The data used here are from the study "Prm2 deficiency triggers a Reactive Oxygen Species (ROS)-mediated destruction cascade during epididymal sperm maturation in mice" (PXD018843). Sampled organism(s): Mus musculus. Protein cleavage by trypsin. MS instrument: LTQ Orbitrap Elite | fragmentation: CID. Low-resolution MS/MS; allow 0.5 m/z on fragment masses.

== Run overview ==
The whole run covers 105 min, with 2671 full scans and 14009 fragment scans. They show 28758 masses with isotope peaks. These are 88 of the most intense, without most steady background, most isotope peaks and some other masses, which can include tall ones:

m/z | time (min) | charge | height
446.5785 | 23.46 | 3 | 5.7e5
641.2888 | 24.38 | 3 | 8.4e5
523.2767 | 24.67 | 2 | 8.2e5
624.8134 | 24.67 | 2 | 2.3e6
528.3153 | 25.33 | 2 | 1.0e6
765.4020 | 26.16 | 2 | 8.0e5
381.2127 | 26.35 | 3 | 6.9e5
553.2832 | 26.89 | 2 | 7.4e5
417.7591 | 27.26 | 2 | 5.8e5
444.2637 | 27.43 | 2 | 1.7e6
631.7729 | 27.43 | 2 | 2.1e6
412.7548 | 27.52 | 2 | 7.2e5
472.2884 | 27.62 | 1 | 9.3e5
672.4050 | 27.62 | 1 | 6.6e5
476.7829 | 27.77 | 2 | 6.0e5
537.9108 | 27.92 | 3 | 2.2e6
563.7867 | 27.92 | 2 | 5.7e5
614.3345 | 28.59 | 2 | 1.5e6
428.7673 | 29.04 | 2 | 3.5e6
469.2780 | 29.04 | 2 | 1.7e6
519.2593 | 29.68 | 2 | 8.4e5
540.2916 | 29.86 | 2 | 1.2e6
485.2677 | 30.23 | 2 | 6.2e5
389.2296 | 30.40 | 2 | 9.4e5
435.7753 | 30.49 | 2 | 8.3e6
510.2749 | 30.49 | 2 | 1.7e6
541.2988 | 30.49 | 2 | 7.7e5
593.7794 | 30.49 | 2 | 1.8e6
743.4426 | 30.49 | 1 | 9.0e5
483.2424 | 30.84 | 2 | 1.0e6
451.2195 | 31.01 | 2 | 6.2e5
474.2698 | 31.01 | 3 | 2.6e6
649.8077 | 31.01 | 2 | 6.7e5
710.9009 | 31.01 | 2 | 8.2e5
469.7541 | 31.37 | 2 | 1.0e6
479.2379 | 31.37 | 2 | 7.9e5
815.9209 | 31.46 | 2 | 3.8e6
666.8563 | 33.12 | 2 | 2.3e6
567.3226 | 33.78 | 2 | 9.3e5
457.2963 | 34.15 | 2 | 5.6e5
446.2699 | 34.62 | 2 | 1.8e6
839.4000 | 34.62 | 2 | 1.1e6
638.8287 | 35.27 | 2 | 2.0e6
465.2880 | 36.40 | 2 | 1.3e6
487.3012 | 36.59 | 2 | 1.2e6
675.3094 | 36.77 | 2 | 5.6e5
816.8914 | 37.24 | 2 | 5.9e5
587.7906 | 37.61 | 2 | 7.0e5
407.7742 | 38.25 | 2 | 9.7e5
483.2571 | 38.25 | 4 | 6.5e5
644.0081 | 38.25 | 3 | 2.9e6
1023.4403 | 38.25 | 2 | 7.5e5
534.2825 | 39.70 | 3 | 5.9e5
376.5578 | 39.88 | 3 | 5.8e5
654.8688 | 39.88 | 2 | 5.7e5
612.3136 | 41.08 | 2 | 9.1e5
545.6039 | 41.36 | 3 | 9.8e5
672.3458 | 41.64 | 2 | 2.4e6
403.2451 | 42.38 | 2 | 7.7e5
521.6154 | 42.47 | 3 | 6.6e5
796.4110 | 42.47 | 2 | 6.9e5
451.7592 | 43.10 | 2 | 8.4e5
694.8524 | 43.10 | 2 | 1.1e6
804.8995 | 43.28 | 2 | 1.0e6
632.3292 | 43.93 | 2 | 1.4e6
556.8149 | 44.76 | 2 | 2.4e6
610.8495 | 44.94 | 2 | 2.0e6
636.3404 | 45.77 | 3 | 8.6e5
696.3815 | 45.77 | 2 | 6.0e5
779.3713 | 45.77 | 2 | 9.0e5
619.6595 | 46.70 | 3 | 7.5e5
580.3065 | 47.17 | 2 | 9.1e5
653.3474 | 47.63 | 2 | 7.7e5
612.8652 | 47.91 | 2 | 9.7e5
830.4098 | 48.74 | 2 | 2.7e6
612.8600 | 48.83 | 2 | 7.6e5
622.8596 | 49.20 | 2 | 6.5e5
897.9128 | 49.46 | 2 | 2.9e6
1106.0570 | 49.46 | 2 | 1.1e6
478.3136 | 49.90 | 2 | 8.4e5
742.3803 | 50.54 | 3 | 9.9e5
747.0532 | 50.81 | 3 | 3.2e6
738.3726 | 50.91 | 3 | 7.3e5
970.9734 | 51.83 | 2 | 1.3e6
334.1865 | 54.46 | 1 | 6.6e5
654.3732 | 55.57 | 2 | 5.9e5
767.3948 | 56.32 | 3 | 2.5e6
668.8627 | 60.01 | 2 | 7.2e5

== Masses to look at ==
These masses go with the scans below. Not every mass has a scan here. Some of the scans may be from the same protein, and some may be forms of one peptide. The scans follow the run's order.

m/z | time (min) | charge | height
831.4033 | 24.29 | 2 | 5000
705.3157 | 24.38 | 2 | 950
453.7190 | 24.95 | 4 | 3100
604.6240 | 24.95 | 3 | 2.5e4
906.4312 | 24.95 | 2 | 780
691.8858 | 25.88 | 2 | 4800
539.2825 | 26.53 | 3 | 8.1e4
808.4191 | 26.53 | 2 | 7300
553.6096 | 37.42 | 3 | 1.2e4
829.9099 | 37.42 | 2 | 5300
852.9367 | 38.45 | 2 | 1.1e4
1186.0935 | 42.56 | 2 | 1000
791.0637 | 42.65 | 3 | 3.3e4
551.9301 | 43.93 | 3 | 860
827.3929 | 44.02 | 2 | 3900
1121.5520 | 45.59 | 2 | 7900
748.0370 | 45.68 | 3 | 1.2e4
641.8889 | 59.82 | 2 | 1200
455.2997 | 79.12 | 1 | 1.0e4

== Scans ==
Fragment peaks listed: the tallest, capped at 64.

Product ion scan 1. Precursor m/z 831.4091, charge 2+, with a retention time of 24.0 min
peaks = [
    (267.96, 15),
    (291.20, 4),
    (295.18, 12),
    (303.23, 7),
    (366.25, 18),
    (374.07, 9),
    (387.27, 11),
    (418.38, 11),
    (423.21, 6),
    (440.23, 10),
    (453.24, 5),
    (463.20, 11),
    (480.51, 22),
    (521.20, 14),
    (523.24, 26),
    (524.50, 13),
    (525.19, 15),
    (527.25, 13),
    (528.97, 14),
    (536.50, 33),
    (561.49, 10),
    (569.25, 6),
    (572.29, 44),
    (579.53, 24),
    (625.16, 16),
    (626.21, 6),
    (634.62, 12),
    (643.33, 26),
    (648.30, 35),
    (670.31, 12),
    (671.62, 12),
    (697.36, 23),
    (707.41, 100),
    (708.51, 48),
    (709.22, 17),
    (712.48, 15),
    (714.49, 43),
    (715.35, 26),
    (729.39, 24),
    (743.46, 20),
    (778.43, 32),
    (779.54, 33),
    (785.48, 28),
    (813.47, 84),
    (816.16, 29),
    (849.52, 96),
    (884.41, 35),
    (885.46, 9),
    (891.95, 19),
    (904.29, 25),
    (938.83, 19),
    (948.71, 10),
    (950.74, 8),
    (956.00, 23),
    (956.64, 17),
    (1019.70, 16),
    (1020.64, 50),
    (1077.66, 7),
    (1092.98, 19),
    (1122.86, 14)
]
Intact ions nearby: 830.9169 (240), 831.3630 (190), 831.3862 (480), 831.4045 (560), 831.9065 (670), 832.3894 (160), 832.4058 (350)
Fragment ions:
m/z 707.41: y7
m/z 849.52: y9
m/z 813.47: b10
m/z 708.51: y7+i
m/z 572.29: b7
m/z 714.49: b9
m/z 884.41: b11
m/z 778.43: y8
m/z 785.48: a10
m/z 643.33: b8
m/z 523.24: y5
m/z 715.35: b9+i
m/z 1019.70: y11
m/z 885.46: b11+i
Interpretation: AAGGPM(+15.99)AAAVAAPSAGM(+15.99)TK (90%)
Source protein: Golgi-associated RAB2B interactor protein 3 (Garin3, Q5STT6)

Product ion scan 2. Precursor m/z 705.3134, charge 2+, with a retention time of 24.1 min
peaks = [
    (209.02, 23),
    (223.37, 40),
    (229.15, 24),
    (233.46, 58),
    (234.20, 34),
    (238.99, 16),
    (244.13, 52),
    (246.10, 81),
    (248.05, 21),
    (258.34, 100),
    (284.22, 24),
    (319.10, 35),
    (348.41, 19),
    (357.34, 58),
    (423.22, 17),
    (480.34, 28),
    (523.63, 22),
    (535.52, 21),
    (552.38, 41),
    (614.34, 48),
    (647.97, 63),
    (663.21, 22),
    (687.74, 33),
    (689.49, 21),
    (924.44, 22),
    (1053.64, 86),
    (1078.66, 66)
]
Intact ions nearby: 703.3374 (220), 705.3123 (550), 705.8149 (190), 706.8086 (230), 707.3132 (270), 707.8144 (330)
Fragment ions:
m/z 1053.64: y8
m/z 357.34: b3
m/z 614.34: b5
m/z 552.38: y4
m/z 229.15: b2
m/z 924.44: y7
m/z 423.22: y3
Interpretation: IDQEQDEETFR (99%)
Source protein: Ankyrin and armadillo repeat-containing protein (Ankar, A2RT91)

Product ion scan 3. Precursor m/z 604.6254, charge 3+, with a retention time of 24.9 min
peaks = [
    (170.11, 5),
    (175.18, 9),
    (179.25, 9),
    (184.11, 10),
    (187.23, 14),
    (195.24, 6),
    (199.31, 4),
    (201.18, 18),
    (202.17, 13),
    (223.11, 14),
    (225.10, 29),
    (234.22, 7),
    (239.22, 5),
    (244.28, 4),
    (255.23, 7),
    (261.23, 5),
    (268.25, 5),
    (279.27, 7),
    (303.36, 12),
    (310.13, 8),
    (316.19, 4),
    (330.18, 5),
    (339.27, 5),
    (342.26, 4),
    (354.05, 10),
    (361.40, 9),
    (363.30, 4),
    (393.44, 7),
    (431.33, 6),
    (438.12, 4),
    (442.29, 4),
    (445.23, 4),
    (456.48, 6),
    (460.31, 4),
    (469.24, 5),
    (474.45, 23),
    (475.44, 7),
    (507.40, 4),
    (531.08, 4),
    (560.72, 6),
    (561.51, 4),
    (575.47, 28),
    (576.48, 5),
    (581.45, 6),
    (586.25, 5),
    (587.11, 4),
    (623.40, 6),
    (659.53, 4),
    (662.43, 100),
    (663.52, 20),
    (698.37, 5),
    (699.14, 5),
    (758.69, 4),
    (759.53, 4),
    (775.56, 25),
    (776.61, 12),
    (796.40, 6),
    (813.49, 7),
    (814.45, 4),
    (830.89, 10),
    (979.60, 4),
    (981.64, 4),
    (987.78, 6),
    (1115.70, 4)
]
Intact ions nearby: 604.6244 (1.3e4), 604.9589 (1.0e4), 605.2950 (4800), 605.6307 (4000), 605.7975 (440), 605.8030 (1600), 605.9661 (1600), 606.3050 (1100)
Fragment ions:
m/z 662.43: y6
m/z 575.47: y5
m/z 775.56: y7
m/z 474.45: y4
m/z 663.52: y6+i
m/z 776.61: y7+i
m/z 184.11: b3-H2O
m/z 175.18: y1
m/z 361.40: y3
m/z 813.49: b8
m/z 475.44: y4+i
m/z 456.48: y4-H2O
m/z 698.37: b7
m/z 576.48: y5+i
m/z 981.64: y9-H2O
m/z 460.31: b5
m/z 814.45: b8+i
m/z 244.28: y2-H2O
Interpretation: SGGEETHDSHISTIVSR (99%)
Source protein: Golgi associated RAB2 interactor family member 4 (Garin4, B7XG49)

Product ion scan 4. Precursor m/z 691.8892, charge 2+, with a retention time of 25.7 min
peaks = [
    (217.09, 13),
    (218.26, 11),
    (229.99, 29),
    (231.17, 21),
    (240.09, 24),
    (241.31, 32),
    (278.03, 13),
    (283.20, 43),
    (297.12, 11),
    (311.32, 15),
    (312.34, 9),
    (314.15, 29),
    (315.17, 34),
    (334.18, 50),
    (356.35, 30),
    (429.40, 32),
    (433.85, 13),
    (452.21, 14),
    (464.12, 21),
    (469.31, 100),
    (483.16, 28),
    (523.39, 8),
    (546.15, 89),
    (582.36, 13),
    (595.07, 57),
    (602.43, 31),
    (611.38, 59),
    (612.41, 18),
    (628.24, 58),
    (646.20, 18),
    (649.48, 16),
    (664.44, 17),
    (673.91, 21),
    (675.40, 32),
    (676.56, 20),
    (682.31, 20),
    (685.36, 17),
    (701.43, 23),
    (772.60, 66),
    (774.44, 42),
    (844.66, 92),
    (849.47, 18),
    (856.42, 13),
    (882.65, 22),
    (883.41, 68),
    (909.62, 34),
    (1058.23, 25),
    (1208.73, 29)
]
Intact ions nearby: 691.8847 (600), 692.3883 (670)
Fragment ions:
m/z 469.31: b5
m/z 772.60: y8
m/z 611.38: b7
m/z 602.43: y6
m/z 1208.73: a14
m/z 701.43: y7
m/z 882.65: b10
m/z 612.41: b7+i
m/z 664.44: b8-H2O
m/z 452.21: b5-NH3
m/z 218.26: y2
m/z 523.39: b6-NH3
Interpretation: TQPAAAAAVTPVSAK (98%)
Source protein: Golgi-associated RAB2B interactor protein 3 (Garin3, Q5STT6)

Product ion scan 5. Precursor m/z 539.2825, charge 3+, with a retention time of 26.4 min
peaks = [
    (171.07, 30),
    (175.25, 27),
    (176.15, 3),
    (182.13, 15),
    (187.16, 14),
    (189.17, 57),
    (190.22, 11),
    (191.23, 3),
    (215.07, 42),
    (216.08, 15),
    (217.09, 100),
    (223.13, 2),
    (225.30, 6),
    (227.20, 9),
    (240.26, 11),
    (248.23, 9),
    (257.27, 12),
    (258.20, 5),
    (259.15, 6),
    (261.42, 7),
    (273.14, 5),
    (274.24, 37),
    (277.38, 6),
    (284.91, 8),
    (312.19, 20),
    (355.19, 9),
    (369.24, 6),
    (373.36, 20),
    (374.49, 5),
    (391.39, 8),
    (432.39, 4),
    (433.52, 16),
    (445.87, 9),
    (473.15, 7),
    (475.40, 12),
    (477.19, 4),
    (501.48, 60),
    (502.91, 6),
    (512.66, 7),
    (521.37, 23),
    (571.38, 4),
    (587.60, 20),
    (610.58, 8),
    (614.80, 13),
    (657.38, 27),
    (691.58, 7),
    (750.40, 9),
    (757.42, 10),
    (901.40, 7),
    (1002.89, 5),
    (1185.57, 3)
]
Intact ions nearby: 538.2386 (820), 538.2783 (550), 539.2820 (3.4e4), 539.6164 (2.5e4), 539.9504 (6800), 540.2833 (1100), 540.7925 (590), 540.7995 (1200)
Fragment ions:
m/z 217.09: b2
m/z 501.48: y4
m/z 189.17: a2
m/z 274.24: y2
m/z 657.38: b6
m/z 175.25: y1
m/z 373.36: y3
m/z 187.16: y3²⁺
m/z 257.27: y2-NH3
m/z 901.40: b8
m/z 691.58: y12-H2O²⁺
m/z 374.49: y3+i
m/z 432.39: b4
Interpretation: SESKPQEDTLQVVR (99%)
Source protein: Testis-specific serine/threonine-protein kinase 1 (Tssk1b, Q61241)

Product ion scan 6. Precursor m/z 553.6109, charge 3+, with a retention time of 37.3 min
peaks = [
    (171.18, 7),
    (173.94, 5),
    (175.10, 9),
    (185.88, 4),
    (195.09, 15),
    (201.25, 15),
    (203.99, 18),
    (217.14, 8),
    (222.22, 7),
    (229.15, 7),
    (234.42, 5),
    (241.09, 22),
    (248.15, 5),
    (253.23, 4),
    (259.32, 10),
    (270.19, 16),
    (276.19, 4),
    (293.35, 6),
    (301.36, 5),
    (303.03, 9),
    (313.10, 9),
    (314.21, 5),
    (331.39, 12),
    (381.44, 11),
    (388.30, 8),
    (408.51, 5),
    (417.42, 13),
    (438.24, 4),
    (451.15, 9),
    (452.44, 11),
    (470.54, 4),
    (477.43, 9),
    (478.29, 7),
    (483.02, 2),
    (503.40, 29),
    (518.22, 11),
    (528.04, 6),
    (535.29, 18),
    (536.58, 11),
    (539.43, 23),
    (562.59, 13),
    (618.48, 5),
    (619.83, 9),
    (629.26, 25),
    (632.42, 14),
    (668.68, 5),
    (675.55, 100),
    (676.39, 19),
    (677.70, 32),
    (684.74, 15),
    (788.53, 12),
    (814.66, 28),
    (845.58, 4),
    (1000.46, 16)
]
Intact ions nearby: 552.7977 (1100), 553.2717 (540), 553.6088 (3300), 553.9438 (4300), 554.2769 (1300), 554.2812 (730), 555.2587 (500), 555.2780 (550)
Fragment ions:
m/z 675.55: y6
m/z 503.40: y4
m/z 814.66: b8
m/z 539.43: b6
m/z 676.39: y6+i
m/z 270.19: b6²⁺
m/z 195.09: b2 or y3²⁺
m/z 788.53: y7
m/z 388.30: y3
m/z 618.48: y5
m/z 438.24: b5
m/z 845.58: y8
Interpretation: HGGSVTFQGIGDDQIK (99%)
Source protein: BC051142 protein (Tsbp1, Q80XD0)

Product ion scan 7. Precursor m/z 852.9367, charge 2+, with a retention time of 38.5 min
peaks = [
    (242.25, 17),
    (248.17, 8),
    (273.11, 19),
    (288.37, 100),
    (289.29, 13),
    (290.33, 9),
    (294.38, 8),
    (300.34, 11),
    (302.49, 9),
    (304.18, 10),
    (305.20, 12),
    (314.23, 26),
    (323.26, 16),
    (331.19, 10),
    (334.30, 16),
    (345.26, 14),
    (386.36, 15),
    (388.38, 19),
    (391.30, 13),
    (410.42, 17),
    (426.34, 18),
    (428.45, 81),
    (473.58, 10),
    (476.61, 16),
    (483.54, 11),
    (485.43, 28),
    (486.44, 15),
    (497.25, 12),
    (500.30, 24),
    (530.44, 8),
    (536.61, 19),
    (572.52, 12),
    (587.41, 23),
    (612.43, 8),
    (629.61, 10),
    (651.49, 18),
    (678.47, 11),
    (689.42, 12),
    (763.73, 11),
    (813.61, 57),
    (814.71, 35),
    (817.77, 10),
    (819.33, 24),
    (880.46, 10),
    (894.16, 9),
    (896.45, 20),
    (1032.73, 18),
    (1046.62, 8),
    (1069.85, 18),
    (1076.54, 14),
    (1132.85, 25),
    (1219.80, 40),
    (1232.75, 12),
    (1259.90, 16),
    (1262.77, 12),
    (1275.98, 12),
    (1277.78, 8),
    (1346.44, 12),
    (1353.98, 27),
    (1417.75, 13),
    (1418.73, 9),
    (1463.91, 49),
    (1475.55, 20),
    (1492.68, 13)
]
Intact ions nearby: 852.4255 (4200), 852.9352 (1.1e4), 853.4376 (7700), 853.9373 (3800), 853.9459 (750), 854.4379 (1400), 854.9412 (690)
Fragment ions:
m/z 288.37: y2
m/z 813.61: y7
m/z 1463.91: y13
m/z 814.71: y7+i
m/z 1132.85: y10
m/z 426.34: b4
m/z 242.25: b2
m/z 386.36: y3-NH3
m/z 1076.54: b10
m/z 1417.75: b13
m/z 1262.77: y11-NH3
m/z 629.61: y5
m/z 1418.73: b13+i
m/z 612.43: y5-NH3
Interpretation: LKPSFTAM(+15.99)PSPEDLR (99%)
Source protein: Protein MENT (Ment, Q569E4)

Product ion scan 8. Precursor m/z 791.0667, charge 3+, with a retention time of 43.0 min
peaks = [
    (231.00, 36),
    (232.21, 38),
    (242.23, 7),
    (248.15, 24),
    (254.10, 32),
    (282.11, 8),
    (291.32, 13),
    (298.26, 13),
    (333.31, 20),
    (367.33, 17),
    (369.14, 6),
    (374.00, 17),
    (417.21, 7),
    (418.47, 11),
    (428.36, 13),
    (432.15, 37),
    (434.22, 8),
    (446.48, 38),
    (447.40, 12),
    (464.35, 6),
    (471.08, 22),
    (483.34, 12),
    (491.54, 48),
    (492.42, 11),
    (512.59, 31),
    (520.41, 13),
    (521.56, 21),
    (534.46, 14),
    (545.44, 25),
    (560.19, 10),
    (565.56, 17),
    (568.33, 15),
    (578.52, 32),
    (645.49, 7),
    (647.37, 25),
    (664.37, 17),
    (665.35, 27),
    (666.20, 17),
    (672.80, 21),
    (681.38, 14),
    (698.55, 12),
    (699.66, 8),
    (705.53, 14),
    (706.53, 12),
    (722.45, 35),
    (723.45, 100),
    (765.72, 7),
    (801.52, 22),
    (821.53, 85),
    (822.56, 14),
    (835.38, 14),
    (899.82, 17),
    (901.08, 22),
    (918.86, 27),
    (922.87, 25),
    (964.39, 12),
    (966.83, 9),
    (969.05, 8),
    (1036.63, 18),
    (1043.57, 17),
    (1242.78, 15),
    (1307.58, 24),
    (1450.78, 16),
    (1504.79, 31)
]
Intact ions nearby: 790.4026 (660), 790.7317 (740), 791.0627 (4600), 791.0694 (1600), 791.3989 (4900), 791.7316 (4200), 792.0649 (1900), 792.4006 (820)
Fragment ions:
m/z 821.53: y9
m/z 491.54: y5
m/z 232.21: y2
m/z 446.48: b4
m/z 722.45: y8
m/z 578.52: y6
m/z 665.35: y7
m/z 647.37: y7-H2O
m/z 333.31: y3
m/z 1036.63: y11
m/z 822.56: y9+i
m/z 681.38: b7-H2O
m/z 705.53: y8-NH3
m/z 428.36: b4-H2O
m/z 447.40: b4+i
m/z 492.42: y5+i
m/z 434.22: y4
m/z 417.21: y4-NH3
Interpretation: KTTN(+0.98)GPVSLFSTTNTVGSSGTTGR (85%)
Source protein: Protein MENT (Ment, Q569E4)

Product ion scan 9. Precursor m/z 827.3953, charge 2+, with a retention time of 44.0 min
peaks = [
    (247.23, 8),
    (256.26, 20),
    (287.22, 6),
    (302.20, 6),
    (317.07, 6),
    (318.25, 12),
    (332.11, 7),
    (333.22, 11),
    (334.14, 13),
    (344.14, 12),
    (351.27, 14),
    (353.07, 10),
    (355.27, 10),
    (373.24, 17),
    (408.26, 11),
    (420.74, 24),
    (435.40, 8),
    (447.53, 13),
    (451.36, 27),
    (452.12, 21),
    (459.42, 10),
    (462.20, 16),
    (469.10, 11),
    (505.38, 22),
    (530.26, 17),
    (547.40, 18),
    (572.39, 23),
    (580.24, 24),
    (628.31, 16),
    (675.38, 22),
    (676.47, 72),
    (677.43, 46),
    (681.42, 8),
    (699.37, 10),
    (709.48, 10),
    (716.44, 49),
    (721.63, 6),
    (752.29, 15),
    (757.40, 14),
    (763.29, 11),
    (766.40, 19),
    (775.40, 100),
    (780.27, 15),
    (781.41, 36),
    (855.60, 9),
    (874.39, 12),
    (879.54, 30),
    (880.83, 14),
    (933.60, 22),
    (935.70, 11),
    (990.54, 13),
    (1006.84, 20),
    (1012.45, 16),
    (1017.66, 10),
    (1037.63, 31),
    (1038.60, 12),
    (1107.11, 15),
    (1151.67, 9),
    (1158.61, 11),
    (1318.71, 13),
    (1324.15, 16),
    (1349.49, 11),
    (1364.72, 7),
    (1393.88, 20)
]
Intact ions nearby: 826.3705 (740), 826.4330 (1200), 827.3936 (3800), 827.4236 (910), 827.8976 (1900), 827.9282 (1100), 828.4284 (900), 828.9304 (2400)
Fragment ions:
m/z 775.40: y6
m/z 676.47: y5
m/z 1037.63: y8
m/z 879.54: b8
m/z 547.40: y4
m/z 874.39: y7
m/z 1038.60: y8+i
m/z 1364.72: b12
Interpretation: AVDM(+15.99)ALYVVEQEDR (90%)
Source protein: Lysophosphatidic acid phosphatase type 6 (Acp6, Q8BP40)

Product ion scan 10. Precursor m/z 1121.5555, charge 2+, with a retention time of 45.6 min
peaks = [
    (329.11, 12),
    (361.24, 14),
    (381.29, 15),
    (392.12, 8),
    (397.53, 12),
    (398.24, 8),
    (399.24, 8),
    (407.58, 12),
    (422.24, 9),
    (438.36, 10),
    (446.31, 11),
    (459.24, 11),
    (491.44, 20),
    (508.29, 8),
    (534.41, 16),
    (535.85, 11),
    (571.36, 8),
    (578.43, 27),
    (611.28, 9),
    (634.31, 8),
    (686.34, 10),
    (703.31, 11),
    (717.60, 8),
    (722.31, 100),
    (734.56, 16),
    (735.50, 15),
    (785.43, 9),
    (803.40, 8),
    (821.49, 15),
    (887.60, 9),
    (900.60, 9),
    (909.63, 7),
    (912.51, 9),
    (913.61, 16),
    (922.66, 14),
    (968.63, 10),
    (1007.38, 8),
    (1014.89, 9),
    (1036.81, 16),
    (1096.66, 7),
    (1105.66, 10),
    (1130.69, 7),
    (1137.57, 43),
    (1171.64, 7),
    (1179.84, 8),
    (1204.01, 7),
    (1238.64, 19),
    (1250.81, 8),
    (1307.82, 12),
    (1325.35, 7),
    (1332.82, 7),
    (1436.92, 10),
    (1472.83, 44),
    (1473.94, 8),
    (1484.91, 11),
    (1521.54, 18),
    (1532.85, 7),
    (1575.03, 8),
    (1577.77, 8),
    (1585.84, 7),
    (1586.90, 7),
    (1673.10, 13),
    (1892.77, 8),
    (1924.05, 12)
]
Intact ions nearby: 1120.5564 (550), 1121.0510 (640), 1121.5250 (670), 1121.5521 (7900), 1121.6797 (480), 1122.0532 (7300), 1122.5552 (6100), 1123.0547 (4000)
Relative to scan 8, the neutral mass is about 129.08 Da lighter. The peaks in common include that scan's y5, y6, y8, y9 and y11.
Fragment ions:
m/z 722.31: y8
m/z 1472.83: y15
m/z 1137.57: y12
m/z 578.43: y6
m/z 491.44: y5
m/z 1238.64: y13
m/z 1036.81: y11
m/z 821.49: y9
m/z 922.66: y10
m/z 1673.10: y17
m/z 1307.82: y14-H2O
m/z 1105.66: b11
m/z 900.60: b9-NH3
m/z 1577.77: b16
m/z 1473.94: y15+i
m/z 803.40: y9-H2O
m/z 1586.90: y16+i
m/z 1585.84: y16
Interpretation: TTNGPVSLFSTTNTVGSSGTTGR (99%)
Source protein: Protein MENT (Ment, Q569E4)

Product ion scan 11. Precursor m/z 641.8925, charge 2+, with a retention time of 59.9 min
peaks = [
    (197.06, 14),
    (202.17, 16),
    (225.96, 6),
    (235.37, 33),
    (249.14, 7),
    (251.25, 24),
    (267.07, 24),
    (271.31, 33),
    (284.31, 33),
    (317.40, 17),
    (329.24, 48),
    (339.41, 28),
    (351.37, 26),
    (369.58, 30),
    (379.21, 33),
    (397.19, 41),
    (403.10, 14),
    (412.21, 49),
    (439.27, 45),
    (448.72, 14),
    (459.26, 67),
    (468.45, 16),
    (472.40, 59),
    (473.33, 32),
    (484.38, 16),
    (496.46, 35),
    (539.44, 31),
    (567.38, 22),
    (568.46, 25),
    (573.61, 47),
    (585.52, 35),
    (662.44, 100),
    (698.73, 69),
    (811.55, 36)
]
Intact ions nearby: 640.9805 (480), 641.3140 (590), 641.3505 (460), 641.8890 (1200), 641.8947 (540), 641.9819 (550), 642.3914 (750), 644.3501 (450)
Fragment ions:
m/z 698.73: y6
m/z 472.40: y4
m/z 397.19: b4
m/z 811.55: b8
m/z 585.52: y5 or b6
m/z 284.31: b3
m/z 369.58: a4
m/z 568.46: y5-NH3
m/z 567.38: b6-H2O or y5-H2O
m/z 484.38: b5
Interpretation: SPVLSTLLPSLR (99%)
Source protein: Protein phosphatase 1 regulatory subunit 36 (Ppp1r36, D3Z0R2)

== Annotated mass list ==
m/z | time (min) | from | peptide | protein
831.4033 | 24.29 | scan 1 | AAGGPM(+15.99)AAAVAAPSAGM(+15.99)TK | Garin3
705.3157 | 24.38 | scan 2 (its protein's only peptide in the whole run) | IDQEQDEETFR | Ankar (rests on one peptide)
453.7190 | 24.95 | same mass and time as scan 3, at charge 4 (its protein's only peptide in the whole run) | SGGEETHDSHISTIVSR | Garin4 (rests on one peptide)
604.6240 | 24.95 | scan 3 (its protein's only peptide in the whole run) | SGGEETHDSHISTIVSR | Garin4 (rests on one peptide)
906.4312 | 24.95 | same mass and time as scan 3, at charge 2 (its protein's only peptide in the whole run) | SGGEETHDSHISTIVSR | Garin4 (rests on one peptide)
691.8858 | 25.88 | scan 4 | TQPAAAAAVTPVSAK | Garin3
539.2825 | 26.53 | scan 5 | SESKPQEDTLQVVR | Tssk1b
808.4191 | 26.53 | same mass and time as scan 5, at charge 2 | SESKPQEDTLQVVR | Tssk1b
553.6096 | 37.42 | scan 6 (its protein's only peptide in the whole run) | HGGSVTFQGIGDDQIK | Tsbp1 (rests on one peptide)
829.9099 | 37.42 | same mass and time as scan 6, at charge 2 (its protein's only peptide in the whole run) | HGGSVTFQGIGDDQIK | Tsbp1 (rests on one peptide)
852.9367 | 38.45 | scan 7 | LKPSFTAM(+15.99)PSPEDLR | Ment
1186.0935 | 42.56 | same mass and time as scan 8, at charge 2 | KTTN(+0.98)GPVSLFSTTNTVGSSGTTGR | Ment
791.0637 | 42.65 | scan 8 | KTTN(+0.98)GPVSLFSTTNTVGSSGTTGR | Ment
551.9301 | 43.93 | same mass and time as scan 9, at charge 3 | AVDM(+15.99)ALYVVEQEDR | Acp6
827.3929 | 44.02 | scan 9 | AVDM(+15.99)ALYVVEQEDR | Acp6
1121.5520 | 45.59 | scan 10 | TTNGPVSLFSTTNTVGSSGTTGR | Ment
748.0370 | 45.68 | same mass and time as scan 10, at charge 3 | TTNGPVSLFSTTNTVGSSGTTGR | Ment
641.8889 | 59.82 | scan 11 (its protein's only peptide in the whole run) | SPVLSTLLPSLR | Ppp1r36 (rests on one peptide)
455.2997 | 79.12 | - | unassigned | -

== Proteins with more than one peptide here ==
- Scans 1 and 4: 2 peptides of Golgi-associated RAB2B interactor protein 3 (Garin3, Q5STT6). These scans cover residues 242-256 and 346-364 of its 665 residues.
- Scans 7, 8 and 10: 3 peptides of Protein MENT (Ment, Q569E4). These scans cover residues 124-147 and 195-209 of its 350 residues.